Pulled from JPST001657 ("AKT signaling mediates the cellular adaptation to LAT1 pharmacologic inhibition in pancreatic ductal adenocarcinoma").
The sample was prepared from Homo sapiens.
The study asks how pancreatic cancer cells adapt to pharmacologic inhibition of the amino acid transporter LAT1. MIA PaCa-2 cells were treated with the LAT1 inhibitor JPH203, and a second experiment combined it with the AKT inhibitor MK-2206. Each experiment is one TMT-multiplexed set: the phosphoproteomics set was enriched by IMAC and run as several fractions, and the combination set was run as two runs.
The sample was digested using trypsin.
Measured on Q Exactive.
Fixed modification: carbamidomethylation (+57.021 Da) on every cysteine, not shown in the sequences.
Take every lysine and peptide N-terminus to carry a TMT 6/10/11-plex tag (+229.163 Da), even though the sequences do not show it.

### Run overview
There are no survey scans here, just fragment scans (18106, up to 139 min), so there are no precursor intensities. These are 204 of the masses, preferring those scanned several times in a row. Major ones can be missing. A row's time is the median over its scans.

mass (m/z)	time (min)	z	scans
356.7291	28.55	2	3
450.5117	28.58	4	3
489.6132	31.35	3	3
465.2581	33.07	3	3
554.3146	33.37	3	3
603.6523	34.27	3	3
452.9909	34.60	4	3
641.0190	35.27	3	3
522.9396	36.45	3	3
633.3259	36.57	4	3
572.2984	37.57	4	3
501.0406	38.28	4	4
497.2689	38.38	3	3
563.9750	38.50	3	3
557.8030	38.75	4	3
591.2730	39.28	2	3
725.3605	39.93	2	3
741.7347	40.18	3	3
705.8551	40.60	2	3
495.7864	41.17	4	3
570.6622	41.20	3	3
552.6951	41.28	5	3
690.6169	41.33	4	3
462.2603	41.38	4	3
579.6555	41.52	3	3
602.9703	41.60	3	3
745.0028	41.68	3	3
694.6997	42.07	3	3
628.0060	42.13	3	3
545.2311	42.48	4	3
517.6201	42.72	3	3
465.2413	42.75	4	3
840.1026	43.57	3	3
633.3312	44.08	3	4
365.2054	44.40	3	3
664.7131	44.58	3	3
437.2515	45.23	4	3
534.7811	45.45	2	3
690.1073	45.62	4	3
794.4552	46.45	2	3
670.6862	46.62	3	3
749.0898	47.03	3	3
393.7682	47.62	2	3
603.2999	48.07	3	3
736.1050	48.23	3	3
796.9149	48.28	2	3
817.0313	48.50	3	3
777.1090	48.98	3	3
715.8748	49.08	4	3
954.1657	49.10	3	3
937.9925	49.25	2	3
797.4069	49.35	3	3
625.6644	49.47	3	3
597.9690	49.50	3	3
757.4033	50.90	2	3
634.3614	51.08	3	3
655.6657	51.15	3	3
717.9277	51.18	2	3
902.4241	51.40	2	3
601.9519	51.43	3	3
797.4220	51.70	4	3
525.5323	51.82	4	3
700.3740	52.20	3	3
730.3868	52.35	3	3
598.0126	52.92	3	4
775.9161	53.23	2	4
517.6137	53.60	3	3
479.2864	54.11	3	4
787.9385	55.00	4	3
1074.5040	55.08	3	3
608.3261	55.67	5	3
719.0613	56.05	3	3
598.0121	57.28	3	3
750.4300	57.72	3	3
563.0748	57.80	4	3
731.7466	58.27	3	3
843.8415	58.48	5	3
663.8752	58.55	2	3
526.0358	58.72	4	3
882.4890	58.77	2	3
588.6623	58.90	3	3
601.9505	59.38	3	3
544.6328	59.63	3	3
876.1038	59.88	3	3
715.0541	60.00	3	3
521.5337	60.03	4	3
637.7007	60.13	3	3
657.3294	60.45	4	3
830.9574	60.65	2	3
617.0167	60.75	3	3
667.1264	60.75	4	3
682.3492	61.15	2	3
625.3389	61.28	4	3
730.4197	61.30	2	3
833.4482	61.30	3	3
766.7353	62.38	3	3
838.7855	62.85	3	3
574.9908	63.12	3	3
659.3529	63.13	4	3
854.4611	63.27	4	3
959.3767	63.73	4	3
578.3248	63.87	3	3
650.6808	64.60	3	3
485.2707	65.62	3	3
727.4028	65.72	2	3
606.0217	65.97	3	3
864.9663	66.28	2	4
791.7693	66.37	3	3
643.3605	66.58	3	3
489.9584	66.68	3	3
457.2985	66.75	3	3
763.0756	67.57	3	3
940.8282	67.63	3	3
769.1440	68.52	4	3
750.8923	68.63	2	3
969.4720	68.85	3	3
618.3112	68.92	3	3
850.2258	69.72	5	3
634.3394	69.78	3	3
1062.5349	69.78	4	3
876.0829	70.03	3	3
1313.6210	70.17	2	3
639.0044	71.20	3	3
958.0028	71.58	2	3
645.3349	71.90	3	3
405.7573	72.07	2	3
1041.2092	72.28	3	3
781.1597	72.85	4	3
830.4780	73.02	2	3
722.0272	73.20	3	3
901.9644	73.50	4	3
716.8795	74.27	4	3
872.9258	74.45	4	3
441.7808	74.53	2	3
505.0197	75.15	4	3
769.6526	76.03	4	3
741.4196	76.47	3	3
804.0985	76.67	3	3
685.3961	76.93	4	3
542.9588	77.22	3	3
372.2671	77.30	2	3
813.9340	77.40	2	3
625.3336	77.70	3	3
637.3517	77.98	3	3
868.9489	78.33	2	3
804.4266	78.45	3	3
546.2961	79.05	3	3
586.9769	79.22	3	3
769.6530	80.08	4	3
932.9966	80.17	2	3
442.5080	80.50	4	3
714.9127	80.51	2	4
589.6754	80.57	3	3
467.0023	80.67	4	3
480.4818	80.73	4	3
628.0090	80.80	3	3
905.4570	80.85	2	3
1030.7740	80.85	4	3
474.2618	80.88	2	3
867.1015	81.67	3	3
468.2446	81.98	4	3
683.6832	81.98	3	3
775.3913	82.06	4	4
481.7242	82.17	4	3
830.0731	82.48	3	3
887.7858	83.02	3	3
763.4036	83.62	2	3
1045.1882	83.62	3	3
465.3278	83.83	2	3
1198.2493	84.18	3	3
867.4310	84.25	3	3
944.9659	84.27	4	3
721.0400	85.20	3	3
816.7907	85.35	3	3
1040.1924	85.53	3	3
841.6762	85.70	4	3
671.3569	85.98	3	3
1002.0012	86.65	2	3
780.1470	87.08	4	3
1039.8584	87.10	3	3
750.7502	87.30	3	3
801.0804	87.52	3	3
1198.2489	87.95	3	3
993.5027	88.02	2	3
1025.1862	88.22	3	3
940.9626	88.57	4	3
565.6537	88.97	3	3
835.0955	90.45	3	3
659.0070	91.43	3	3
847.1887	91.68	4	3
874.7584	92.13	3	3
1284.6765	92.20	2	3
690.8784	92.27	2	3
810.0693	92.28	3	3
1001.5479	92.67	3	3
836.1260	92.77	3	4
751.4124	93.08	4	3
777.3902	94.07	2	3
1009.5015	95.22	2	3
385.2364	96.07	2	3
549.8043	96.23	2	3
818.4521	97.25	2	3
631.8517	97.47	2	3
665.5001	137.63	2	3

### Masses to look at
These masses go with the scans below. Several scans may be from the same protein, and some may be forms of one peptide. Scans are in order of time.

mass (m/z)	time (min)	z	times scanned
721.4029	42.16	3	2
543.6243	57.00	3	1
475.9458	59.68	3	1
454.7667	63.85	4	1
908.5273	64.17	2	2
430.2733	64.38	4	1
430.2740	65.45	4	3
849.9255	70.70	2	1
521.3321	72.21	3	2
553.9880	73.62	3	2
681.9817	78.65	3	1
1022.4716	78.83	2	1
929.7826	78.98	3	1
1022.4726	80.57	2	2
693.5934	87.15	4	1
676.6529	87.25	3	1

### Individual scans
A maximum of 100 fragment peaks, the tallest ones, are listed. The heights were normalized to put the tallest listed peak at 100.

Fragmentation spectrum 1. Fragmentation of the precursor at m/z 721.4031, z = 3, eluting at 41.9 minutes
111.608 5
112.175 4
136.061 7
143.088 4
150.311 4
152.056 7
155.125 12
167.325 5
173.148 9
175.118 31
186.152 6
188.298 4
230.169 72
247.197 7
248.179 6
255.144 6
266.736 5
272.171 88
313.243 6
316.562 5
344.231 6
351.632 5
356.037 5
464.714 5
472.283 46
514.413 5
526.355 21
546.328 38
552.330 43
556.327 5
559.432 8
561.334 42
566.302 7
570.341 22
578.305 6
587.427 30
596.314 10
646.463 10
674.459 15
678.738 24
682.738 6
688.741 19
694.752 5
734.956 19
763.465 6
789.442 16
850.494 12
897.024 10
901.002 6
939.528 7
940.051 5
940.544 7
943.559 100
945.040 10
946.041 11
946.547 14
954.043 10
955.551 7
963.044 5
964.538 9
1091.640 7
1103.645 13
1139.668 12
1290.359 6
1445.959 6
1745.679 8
Proposed sequence: KSPGDPAKPASS(+79.97)PR
Estimated confidence: 0.95
Other candidates: nothing close
Source protein: Holliday junction recognition protein (HJURP, Q8NCD3)
Ions assigned:
943.559,b5
272.171,y2
230.169,tag ion
472.283,b5++
561.334,y9-H3PO4++
175.118,y1
587.427,b1
526.355,int. PAK
688.741,prec-H3PO4+++
734.956,b8++
674.459,b2
897.024,b12-H3PO4++
646.463,a2
596.314,y6-H3PO4
559.432,a1
255.144,y2-NH3
556.327,b7++

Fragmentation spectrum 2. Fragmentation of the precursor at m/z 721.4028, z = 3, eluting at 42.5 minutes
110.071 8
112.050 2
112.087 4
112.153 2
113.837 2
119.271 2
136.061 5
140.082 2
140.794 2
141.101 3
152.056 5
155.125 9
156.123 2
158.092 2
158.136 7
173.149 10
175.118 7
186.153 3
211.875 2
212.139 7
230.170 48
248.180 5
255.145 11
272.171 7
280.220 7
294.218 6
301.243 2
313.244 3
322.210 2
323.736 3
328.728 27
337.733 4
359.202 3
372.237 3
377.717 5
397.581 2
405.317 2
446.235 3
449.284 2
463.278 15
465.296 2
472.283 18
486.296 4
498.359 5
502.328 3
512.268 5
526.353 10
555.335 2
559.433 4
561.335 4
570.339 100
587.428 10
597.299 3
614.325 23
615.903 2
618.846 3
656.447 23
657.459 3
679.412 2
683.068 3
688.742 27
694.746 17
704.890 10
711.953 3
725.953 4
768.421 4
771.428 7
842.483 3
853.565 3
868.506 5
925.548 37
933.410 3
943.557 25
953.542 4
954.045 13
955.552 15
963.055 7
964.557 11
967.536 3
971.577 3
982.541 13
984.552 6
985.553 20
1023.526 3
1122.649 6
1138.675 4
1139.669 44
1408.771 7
The same precursor as scan 1. A modification may sit on another residue here, which would move the fragments between the two sites. Shared peaks include scan 1's b1, y1 and y2.
Proposed sequence: KS(+79.97)PGDPAKPASSPR
Estimated confidence: 0.99
Other candidates: nothing close
Source protein: Holliday junction recognition protein (HJURP, Q8NCD3)
Ions assigned:
570.339,y9++
230.170,tag ion
1139.669,y9
925.548,b5-H3PO4
328.728,b2-H3PO4++
688.742,prec-H3PO4+++
656.447,b2-H3PO4
614.325,y6
463.278,b5-H3PO4++
255.145,y2-NH3
526.353,int. PAK
587.428,b1
704.890,y12++
272.171,y2
1408.771,y12
175.118,y1
294.218,b1++
1122.649,y9-NH3
512.268,b5++
377.717,b2++
561.335,y9-H2O++
486.296,y7++
725.953,b8-H3PO4++
559.433,a1
112.087,imm R-NH3
446.235,y4
597.299,y6-NH3
1023.526,b5
618.846,y10-H2O++
971.577,y7
359.202,y3
158.092,y1-NH3

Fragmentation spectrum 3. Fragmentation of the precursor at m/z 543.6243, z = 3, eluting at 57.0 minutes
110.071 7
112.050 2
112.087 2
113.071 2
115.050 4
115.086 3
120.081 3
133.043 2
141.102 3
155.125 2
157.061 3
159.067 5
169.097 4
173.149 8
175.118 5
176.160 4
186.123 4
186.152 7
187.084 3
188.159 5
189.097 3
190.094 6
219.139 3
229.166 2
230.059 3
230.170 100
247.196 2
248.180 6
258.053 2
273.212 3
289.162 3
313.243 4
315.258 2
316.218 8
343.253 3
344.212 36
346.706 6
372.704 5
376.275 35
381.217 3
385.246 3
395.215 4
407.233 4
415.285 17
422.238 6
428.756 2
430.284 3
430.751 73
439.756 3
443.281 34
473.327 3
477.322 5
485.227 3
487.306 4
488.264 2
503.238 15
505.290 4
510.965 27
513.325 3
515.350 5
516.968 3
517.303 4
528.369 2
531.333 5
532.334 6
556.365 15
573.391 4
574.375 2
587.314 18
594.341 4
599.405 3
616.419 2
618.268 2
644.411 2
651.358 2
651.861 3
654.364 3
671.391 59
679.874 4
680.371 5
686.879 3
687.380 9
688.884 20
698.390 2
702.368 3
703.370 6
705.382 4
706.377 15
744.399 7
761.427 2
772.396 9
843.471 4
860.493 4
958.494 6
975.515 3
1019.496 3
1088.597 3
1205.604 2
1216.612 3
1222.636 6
Proposed sequence: NVLDVS(+79.97)CRK
Estimated confidence: 0.99
Other candidates: nothing close
Source protein: Holliday junction recognition protein (HJURP, Q8NCD3)
Ions assigned:
230.170,tag ion
430.751,y5-H3PO4++
671.391,b4
344.212,b1
376.275,y1
443.281,b2
510.965,prec-H3PO4+++
415.285,a2
556.365,b3
316.218,a1
346.706,y3++
515.350,y2-NH3
860.493,y5-H3PO4
594.341,y8-H3PO4++
381.217,y4-H3PO4++
654.364,b4-NH3
1088.597,y7-H3PO4
975.515,y6-H3PO4
112.087,imm R-NH3
488.264,y6-H3PO4++
528.369,a3
133.043,imm C(cam)
761.427,y4-H3PO4

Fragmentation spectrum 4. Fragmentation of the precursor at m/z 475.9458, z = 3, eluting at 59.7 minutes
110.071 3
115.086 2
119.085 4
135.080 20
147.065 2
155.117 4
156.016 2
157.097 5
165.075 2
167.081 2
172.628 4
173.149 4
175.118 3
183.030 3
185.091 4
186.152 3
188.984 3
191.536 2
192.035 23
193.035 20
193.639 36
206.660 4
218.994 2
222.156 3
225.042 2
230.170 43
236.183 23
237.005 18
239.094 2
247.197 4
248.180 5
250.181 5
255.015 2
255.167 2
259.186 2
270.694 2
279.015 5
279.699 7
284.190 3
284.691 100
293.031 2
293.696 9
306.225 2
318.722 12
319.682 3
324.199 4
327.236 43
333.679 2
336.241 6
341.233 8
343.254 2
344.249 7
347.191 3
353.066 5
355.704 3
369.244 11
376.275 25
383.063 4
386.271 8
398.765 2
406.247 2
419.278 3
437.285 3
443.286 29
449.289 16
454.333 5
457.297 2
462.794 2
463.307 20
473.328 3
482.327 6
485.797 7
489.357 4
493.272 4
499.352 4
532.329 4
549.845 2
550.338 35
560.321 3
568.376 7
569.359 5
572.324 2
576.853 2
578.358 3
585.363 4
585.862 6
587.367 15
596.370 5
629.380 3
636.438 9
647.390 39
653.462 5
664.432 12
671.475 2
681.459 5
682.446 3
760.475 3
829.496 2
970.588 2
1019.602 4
Proposed sequence: RLS(+79.97)LPSSK
Estimated confidence: 0.99
Other candidates: nothing close
Source protein: Holliday junction recognition protein (HJURP, Q8NCD3)
Ions assigned:
284.691,b3-H3PO4++
230.170,tag ion
647.390,y4
193.639,b1++
550.338,y3
443.286,prec-H3PO4+++
376.275,y1
463.307,y2
341.233,b4-H3PO4++
386.271,b1
568.376,b3-H3PO4
482.327,b2-NH3
681.459,b4-H3PO4
250.181,b2++
157.097,int. PS-CO
324.199,y4++
499.352,b2
532.329,y3-H2O
185.091,int. PS
629.380,y4-H2O
760.475,y5
333.679,b3++
829.496,y6-H3PO4
167.081,int. PS-H2O

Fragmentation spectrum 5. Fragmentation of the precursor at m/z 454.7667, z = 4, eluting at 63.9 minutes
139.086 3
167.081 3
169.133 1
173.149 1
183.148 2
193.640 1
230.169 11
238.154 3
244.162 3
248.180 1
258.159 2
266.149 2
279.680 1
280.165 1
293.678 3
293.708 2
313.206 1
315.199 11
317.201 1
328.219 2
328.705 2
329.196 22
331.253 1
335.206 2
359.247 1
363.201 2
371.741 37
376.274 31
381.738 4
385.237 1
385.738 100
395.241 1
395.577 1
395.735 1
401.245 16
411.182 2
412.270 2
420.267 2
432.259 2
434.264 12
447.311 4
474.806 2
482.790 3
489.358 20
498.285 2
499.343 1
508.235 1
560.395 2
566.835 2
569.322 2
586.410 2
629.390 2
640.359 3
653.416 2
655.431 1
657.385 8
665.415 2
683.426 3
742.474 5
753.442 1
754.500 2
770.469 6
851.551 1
Proposed sequence: REAALPPVS(+79.97)PLK
Estimated confidence: 0.99
Other candidates: nothing close
Source protein: Eukaryotic translation initiation factor 4 gamma 1 (EIF4G1, Q04637)
Ions assigned:
385.738,b5++
376.274,y1
329.196,b4++
489.358,y2
434.264,b6++
230.169,tag ion
657.385,b4
770.469,b5
742.474,a5
482.790,b7++
640.359,b4-NH3
293.678,b3++
569.322,b3-NH3
629.390,a4
754.500,y5-H3PO4
586.410,y3
498.285,b2-NH3
293.708,y3++
328.219,y4-H3PO4++
258.159,b2++
474.806,y7-H3PO4++
566.835,b9-H3PO4++
655.431,y4-H3PO4
753.442,b5-NH3
193.640,b1++
851.551,y6-H3PO4
359.247,y1-NH3

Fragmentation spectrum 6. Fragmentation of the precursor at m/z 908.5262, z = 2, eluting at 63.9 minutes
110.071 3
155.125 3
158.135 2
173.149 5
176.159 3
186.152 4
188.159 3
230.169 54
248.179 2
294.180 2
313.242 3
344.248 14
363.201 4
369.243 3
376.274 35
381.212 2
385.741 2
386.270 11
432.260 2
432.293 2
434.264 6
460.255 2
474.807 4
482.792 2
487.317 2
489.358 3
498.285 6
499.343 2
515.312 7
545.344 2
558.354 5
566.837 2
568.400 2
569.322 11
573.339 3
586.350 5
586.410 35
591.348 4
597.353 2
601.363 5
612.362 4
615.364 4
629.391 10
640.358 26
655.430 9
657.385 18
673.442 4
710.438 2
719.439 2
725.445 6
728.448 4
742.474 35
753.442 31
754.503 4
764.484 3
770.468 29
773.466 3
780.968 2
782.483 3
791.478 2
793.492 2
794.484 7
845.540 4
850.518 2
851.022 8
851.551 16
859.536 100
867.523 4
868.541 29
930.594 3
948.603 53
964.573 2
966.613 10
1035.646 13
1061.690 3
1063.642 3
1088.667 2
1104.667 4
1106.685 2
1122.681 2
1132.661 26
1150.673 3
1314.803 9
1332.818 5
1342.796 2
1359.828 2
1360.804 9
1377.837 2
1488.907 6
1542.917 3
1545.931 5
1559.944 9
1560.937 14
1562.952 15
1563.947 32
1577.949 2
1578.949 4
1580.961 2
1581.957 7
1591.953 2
The same neutral mass as scan 5, in a different charge state and at about the same time. Shared peaks include scan 5's b4, b5, b6++, b7++, y1, y2 and y3.
Proposed sequence: REAALPPVS(+79.97)PLK
Estimated confidence: 0.99
Other candidates: nothing close
Source protein: Eukaryotic translation initiation factor 4 gamma 1 (EIF4G1, Q04637)
Ions assigned:
859.536,prec-H3PO4++
230.169,tag ion
948.603,y7-H3PO4
376.274,y1
586.410,y3
742.474,a5
753.442,b5-NH3
770.468,b5
640.358,b4-NH3
1132.661,b9-H3PO4
657.385,b4
851.551,y6-H3PO4
1035.646,a8
569.322,b3-NH3
386.270,b1
629.391,a4
655.430,y4-H3PO4
515.312,b2
434.264,b6++
498.285,b2-NH3
586.350,b3
558.354,a3
867.523,b6
754.503,y5-H3PO4
615.364,b10-H3PO4++
474.807,y7-H3PO4++
489.358,y2
1063.642,b8
1061.690,y8-H3PO4
566.837,b9-H3PO4++
487.317,a2
964.573,b7
482.792,b7++
1342.796,b11-H3PO4
294.180,int. PPV
568.400,y3-H2O

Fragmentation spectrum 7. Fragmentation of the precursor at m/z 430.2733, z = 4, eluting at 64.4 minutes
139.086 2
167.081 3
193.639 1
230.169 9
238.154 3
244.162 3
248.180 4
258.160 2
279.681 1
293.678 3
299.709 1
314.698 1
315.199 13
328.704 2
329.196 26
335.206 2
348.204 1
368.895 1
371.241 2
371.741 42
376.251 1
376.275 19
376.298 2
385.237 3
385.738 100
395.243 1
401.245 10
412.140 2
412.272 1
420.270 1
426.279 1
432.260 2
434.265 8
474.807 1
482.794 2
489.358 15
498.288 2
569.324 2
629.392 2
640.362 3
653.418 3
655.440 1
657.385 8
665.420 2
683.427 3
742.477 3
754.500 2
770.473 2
Compared with scan 5, this peptide measures about 97.97 Da lighter. Recurring here: scan 5's b4, b4++, b5, b5++, b6++, b7++, y1 and y2.
Proposed sequence: REAALPPVS(-18.01)PLK
Estimated confidence: 0.85
Other candidates: nothing close
Source protein: Eukaryotic translation initiation factor 4 gamma 1 (EIF4G1, Q04637)
Ions assigned:
385.738,b5++
329.196,b4++
376.275,y1
489.358,y2
230.169,tag ion
434.265,b6++
657.385,b4
167.081,int. S(-18.01)P
640.362,b4-NH3
293.678,b3++
742.477,a5
629.392,a4
770.473,b5
482.794,b7++
139.086,int. S(-18.01)P-CO
569.324,b3-NH3
258.160,b2++
754.500,y5
498.288,b2-NH3
193.639,b1++
426.279,y6++
474.807,y7++

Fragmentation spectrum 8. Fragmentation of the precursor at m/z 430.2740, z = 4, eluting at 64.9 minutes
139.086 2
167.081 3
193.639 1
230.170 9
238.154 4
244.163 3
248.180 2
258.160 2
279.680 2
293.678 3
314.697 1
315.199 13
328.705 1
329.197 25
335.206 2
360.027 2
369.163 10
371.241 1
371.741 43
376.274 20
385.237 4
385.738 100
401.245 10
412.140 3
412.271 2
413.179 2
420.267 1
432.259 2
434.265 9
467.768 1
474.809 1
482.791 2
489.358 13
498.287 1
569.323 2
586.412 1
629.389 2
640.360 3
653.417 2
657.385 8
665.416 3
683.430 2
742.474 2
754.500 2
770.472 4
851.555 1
The same precursor as scan 7. Recurring here: scan 7's b5, b5++, b6++, b7++, y1, y2, y5 and y7++.
Proposed sequence: REAALPPVS(-18.01)PLK
Estimated confidence: 0.90
Other candidates: nothing close
Source protein: Eukaryotic translation initiation factor 4 gamma 1 (EIF4G1, Q04637)
Ions assigned:
385.738,b5++
329.197,b4++
376.274,y1
489.358,y2
230.170,tag ion
434.265,b6++
657.385,b4
770.472,b5
293.678,b3++
167.081,int. S(-18.01)P
640.360,b4-NH3
258.160,b2++
139.086,int. S(-18.01)P-CO
629.389,a4
569.323,b3-NH3
754.500,y5
742.474,a5
482.791,b7++
193.639,b1++
851.555,y6
498.287,b2-NH3
474.809,y7++
586.412,y3

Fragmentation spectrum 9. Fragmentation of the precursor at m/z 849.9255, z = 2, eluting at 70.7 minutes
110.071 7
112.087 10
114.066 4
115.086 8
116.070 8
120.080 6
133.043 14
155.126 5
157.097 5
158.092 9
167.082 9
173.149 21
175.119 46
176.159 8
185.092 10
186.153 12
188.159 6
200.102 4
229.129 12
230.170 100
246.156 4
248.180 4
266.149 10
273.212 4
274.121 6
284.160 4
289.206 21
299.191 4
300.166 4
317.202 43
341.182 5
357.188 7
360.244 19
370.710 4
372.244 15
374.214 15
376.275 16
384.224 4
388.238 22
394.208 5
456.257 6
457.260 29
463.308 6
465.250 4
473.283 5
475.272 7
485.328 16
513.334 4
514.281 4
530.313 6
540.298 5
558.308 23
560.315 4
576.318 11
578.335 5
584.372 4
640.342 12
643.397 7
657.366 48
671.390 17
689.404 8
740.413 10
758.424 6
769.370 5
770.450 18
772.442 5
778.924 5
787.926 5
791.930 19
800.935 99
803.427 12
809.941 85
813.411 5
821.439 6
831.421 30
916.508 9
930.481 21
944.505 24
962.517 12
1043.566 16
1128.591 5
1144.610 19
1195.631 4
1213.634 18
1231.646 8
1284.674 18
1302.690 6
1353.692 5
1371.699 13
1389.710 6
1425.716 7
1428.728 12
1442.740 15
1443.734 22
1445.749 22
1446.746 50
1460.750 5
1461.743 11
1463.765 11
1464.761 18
Proposed sequence: SAST(+79.97)LCLPSVGAAR
Estimated confidence: 0.80
Other candidates: SAS(+79.97)TLCLPSVGAAR, 0.20
Source protein: Rhophilin-2 (RHPN2, Q8IUC4) (or a close relative)
Ions assigned (first sequence):
230.170,tag ion
800.935,prec-H3PO4++
657.366,y7
175.119,y1
317.202,b1
831.421,b6-H3PO4
457.260,b3-H2O
944.505,b7-H3PO4
558.308,b4-H3PO4
388.238,b2
289.206,a1
930.481,y9
360.244,a2
1213.634,y12-H3PO4
770.450,y8
1284.674,b11-H3PO4
671.390,b5-H3PO4
1043.566,y10
374.214,y4
133.043,imm C(cam)
640.342,y7-NH3
229.129,y2-NH3
185.092,int. PS
112.087,imm R-NH3
266.149,int. PSV-H2O
158.092,y1-NH3
167.082,int. PS-H2O
357.188,y4-NH3
475.272,b3
274.121,int. LC
456.257,y5-NH3
1128.591,b9-H3PO4
769.370,b5
341.182,int. PSVG
157.097,int. VG
473.283,y5
284.160,int. PSV
300.166,y3-NH3
560.315,y6
246.156,y2
200.102,int. GAA

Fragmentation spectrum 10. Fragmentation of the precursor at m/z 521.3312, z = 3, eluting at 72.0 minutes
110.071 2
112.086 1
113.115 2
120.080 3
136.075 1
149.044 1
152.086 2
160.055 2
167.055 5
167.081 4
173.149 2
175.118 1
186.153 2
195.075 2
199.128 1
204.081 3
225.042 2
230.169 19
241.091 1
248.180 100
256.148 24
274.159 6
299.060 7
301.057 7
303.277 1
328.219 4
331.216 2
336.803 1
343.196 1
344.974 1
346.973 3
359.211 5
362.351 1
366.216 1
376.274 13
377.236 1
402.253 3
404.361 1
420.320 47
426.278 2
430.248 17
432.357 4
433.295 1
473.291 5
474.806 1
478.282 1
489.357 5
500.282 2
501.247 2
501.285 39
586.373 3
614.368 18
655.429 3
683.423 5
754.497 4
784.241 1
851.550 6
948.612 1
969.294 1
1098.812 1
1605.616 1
Against scan 7, the neutral mass is about 156.09 Da lighter. The peaks in common include scan 7's y1, y2, y5, y6++ and y7++. Moved by the same mass: that scan's b4 to 501.285 (b3 here), b5 to 614.368 (b4 here).
Proposed sequence: EAALPPVS(-18.01)PLK
Estimated confidence: 0.90
Other candidates: nothing close
Source protein: Eukaryotic translation initiation factor 4 gamma 1 (EIF4G1, Q04637)
Ions assigned:
501.285,b3
230.169,tag ion
614.368,b4
430.248,b2
376.274,y1
851.550,y6
473.291,a3
359.211,b1
489.357,y2
754.497,y5
328.219,y4++
402.253,a2
586.373,a4
655.429,y4
426.278,y6++
331.216,a1
474.806,y7++
948.612,y7

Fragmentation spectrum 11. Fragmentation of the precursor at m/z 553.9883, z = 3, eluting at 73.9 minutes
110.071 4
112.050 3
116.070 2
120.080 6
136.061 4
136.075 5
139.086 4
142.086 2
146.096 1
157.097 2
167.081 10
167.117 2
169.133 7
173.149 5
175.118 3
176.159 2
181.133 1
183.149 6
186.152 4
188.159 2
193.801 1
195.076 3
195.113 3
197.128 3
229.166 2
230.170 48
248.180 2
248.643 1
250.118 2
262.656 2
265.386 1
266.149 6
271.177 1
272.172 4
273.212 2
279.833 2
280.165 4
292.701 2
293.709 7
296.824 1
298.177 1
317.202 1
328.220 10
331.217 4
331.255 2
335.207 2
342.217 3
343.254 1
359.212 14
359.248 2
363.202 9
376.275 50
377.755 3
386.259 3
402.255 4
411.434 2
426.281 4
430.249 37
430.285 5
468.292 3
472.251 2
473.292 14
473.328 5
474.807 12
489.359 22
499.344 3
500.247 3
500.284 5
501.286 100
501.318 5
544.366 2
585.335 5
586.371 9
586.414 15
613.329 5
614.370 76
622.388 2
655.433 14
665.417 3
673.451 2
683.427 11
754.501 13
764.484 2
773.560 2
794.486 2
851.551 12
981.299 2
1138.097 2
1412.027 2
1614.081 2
Compared with scan 5, this peptide measures about 156.09 Da lighter. The peaks in common include that scan's y1, y2, y3 and y3++. Shifted by that mass: scan 5's b4 to 501.286 (b3 here), b5 to 614.370 (b4 here).
Proposed sequence: EAALPPVS(+79.97)PLK
Estimated confidence: 0.99
Other candidates: nothing close
Source protein: Eukaryotic translation initiation factor 4 gamma 1 (EIF4G1, Q04637)
Ions assigned:
501.286,b3
614.370,b4
376.275,y1
230.170,tag ion
430.249,b2
489.359,y2
586.414,y3
655.433,y4-H3PO4
473.292,a3
359.212,b1
754.501,y5-H3PO4
474.807,y7-H3PO4++
851.551,y6-H3PO4
328.220,y4-H3PO4++
586.371,a4
293.709,y3++
169.133,int. PV-CO
426.281,y6-H3PO4++
402.255,a2
331.217,a1
195.113,int. PP
377.755,y5-H3PO4++
197.128,int. PV
359.248,y1-NH3
167.117,int. PP-CO

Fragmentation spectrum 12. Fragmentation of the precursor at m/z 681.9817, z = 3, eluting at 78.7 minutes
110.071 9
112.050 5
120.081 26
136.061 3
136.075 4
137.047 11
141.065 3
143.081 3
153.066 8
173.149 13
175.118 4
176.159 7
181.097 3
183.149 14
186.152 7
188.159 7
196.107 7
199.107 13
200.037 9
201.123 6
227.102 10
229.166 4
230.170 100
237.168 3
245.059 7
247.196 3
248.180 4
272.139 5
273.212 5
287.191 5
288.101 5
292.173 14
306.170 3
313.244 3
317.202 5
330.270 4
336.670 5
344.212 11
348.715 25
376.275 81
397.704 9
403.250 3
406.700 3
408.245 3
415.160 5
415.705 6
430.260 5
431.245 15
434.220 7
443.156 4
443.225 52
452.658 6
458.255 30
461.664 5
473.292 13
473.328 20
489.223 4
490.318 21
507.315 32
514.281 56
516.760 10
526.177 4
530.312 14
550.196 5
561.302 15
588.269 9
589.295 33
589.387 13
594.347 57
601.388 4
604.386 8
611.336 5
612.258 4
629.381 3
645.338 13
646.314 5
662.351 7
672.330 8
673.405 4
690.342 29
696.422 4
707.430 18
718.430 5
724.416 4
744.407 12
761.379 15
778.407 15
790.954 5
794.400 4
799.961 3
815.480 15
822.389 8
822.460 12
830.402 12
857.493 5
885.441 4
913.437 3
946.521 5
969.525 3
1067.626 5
Proposed sequence: NNMTAS(+79.97)M(+15.99)FDLSMK
Estimated confidence: 0.98
Other candidates: nothing close
Source protein: Rab11 family-interacting protein 1 (RAB11FIP1, Q6WKZ4) (or a close relative)
Ions assigned:
230.170,tag ion
376.275,y1
594.347,y3
589.295,b3
507.315,y2
458.255,b2
690.342,b4
120.081,imm F
707.430,y4
761.379,b5
561.302,a3
830.402,b6-H3PO4
822.460,y5
344.212,b1
672.330,b4-H2O
662.351,a4
430.260,a2
969.525,y6

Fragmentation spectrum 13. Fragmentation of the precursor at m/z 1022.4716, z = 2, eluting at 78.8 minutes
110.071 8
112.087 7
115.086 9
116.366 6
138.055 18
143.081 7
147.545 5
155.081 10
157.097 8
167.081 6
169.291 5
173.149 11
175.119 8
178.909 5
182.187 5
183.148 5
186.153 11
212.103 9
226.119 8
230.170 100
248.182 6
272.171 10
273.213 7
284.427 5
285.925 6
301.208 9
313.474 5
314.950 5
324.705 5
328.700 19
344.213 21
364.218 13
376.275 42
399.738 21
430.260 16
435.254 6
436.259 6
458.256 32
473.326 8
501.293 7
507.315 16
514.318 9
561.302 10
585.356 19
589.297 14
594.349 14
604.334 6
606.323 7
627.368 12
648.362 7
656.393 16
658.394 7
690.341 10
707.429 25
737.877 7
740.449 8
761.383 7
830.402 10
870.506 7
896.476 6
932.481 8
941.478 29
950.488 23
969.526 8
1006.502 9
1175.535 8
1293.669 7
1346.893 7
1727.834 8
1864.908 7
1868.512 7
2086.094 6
Same neutral mass as scan 12, at another charge and at about the same time. The peaks in common include that scan's b3, b4, b5, y1, y2, y3, y4 and y6.
Proposed sequence: NNMTAS(+79.97)M(+15.99)FDLSMK
Estimated confidence: 0.99
Other candidates: nothing close
Source protein: Rab11 family-interacting protein 1 (RAB11FIP1, Q6WKZ4) (or a close relative)
Ions assigned:
230.170,tag ion
376.275,y1
458.256,b2
707.429,y4
344.213,b1
507.315,y2
430.260,a2
589.297,b3
594.349,y3
830.402,b6-H3PO4
690.341,b4
561.302,a3
969.526,y6
761.383,b5

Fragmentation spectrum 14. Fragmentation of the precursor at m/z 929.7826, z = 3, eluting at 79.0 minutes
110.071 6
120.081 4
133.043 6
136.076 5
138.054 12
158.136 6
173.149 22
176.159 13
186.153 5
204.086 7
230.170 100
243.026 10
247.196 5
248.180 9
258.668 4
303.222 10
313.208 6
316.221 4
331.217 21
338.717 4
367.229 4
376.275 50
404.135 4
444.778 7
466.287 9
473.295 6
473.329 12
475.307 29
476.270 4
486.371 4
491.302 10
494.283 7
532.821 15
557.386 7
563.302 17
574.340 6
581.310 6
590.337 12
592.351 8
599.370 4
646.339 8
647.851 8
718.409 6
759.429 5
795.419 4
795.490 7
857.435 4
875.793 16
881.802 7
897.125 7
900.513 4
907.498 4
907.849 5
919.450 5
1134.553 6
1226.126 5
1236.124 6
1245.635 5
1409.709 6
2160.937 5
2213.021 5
Proposed sequence: TYS(+79.97)M(+15.99)ICLAIDDDDKTDK
Estimated confidence: 0.99
Other candidates: nothing close
Source protein: Rhophilin-2 (RHPN2, Q8IUC4)
Ions assigned:
230.170,tag ion
376.275,y1
475.307,y4++
331.217,b1
563.302,b3-H3PO4
532.821,y5++
590.337,y6++
491.302,y2
303.222,a1
466.287,a2
647.851,y7++
592.351,y3
897.125,prec-H3PO4+++
494.283,b2
133.043,imm C(cam)
574.340,y3-H2O
1409.709,y8
473.295,y2-H2O
136.076,imm Y
476.270,b2-H2O

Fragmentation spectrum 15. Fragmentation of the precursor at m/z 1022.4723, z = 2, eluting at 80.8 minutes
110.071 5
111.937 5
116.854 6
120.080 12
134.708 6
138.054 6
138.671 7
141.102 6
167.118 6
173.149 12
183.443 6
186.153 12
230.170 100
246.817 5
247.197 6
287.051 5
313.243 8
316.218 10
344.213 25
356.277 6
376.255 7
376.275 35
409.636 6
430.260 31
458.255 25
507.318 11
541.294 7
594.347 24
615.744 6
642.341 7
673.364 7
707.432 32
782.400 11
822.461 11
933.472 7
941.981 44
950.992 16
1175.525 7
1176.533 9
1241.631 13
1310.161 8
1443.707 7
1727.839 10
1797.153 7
Proposed sequence: NNM(+15.99)T(+79.97)ASMFDLSMK
Estimated confidence: 0.45
Other candidates: NNMT(+79.97)ASM(+15.99)FDLSMK, 0.30; NNM(+15.99)TAS(+79.97)MFDLSMK, 0.20
Source protein: Rab11 family-interacting protein 1 (RAB11FIP1, Q6WKZ4) (or a close relative)
Ions assigned (first sequence):
230.170,tag ion
376.275,y1
707.432,y4
430.260,a2
344.213,b1
458.255,b2
594.347,y3
120.080,imm F
822.461,y5
507.318,y2
316.218,a1
541.294,b3-CH4SO

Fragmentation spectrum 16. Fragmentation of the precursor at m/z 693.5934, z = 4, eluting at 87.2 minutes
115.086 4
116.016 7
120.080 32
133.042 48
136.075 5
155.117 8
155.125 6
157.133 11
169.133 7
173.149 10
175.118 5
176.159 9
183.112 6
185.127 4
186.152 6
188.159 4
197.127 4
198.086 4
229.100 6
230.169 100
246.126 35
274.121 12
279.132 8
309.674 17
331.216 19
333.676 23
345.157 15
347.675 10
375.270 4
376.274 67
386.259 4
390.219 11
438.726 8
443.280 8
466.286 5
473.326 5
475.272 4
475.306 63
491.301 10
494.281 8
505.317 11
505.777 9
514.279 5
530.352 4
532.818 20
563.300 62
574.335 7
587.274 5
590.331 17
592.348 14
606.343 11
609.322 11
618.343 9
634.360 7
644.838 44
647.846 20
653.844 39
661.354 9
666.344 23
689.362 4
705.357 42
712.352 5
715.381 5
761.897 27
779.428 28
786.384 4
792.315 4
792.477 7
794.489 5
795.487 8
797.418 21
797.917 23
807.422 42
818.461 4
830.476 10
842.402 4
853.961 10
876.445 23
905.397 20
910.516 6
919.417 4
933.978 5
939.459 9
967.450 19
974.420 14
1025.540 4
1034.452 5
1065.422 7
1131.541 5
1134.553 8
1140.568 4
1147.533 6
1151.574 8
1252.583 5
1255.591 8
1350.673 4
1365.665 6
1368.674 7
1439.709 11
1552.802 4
Compared with scan 14, this peptide measures about 15.98 Da lighter. Recurring here: scan 14's b2, y1, y2, y3, y4++, y5++, y6++ and y7++.
Proposed sequence: TYS(+79.97)MICLAIDDDDKTDK
Estimated confidence: 0.99
Other candidates: nothing close
Source protein: Rhophilin-2 (RHPN2, Q8IUC4)
Ions assigned:
230.169,tag ion
376.274,y1
475.306,y4++
563.300,b3-H3PO4
133.042,imm C(cam)
705.357,y8++
807.422,b5-H3PO4
761.897,y9++
797.917,y10++ isotope
797.418,y10++
647.846,y7++
532.818,y5++
905.397,b5
967.450,b6-H3PO4
331.216,b1
590.331,y6++
345.157,int. CLA
592.348,y3
491.301,y2
853.961,y11++
494.281,b2
1151.574,b8-H3PO4
574.335,y3-H2O
1065.422,b6
933.978,y12++
136.075,imm Y
466.286,a2
792.315,b4
689.362,int. DDKT

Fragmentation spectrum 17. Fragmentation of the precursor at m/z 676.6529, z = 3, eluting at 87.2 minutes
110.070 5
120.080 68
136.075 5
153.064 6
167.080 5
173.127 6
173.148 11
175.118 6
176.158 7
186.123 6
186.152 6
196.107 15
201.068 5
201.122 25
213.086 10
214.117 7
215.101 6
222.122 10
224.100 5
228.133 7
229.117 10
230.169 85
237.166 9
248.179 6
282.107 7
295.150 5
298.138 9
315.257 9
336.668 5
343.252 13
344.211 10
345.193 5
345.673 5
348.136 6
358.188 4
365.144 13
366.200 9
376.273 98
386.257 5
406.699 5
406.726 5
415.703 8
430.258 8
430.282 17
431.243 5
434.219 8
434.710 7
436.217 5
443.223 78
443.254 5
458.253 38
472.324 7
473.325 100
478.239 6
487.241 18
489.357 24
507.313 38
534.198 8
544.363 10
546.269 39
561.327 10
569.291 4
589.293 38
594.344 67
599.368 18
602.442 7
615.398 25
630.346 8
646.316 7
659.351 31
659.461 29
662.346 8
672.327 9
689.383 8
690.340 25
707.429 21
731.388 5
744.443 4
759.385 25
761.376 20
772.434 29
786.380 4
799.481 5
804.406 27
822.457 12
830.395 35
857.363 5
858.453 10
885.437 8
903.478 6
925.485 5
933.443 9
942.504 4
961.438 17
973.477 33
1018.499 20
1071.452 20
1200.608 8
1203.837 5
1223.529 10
Compared with scan 12, this peptide measures about 15.99 Da lighter. The peaks in common include that scan's b3, b4, b5, y1, y2, y3, y4 and y5.
Proposed sequence: NNMTAS(+79.97)MFDLSMK
Estimated confidence: 0.99
Other candidates: nothing close
Source protein: Rab11 family-interacting protein 1 (RAB11FIP1, Q6WKZ4) (or a close relative)
Ions assigned:
376.273,y1
230.169,tag ion
120.080,imm F
594.344,y3
507.313,y2
589.293,b3
458.253,b2
830.395,b6-H3PO4
690.340,b4
707.429,y4
761.376,b5
961.438,b7-H3PO4
822.457,y5
344.211,b1
1223.529,b9-H3PO4
672.327,b4-H2O
662.346,a4
430.258,a2

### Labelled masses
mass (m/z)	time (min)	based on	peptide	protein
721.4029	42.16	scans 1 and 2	KS(+79.97)PGDPAKPASSPR	HJURP
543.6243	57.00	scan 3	NVLDVS(+79.97)CRK	HJURP
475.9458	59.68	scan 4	RLS(+79.97)LPSSK	HJURP
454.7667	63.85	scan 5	REAALPPVS(+79.97)PLK	EIF4G1
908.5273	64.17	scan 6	REAALPPVS(+79.97)PLK	EIF4G1
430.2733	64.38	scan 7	REAALPPVS(-18.01)PLK	EIF4G1
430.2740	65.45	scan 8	REAALPPVS(-18.01)PLK	EIF4G1
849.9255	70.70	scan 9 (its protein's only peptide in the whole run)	SAST(+79.97)LCLPSVGAAR (site uncertain)	RHPN2 (or a close relative) (rests on one peptide)
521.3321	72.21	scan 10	EAALPPVS(-18.01)PLK	EIF4G1
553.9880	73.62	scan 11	EAALPPVS(+79.97)PLK	EIF4G1
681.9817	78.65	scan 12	NNMTAS(+79.97)M(+15.99)FDLSMK	RAB11FIP1 (or a close relative)
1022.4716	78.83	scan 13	NNMTAS(+79.97)M(+15.99)FDLSMK	RAB11FIP1 (or a close relative)
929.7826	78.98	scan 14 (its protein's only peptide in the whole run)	TYS(+79.97)M(+15.99)ICLAIDDDDKTDK	RHPN2 (rests on one peptide)
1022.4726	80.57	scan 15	NNM(+15.99)T(+79.97)ASMFDLSMK (site uncertain)	RAB11FIP1 (or a close relative)
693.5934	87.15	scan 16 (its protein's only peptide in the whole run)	TYS(+79.97)MICLAIDDDDKTDK	RHPN2 (rests on one peptide)
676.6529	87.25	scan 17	NNMTAS(+79.97)MFDLSMK	RAB11FIP1 (or a close relative)

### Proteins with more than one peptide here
- Scans 1, 2, 3 and 4: 3 peptides of Holliday junction recognition protein (HJURP, Q8NCD3). These scans cover residues 200-213, 342-350 and 484-491 of its 748 residues.
- Scans 5, 6, 7, 8, 10 and 11: 2 peptides of Eukaryotic translation initiation factor 4 gamma 1 (EIF4G1, Q04637). These scans cover residues 1223-1234 of its 1599 residues.
- Scans 9, 14 and 16: 2 peptides of Rhophilin-2 (RHPN2, Q8IUC4). These scans cover residues 614-630 and 652-665 of its 686 residues. 1 of the peptides could also come from a close relative.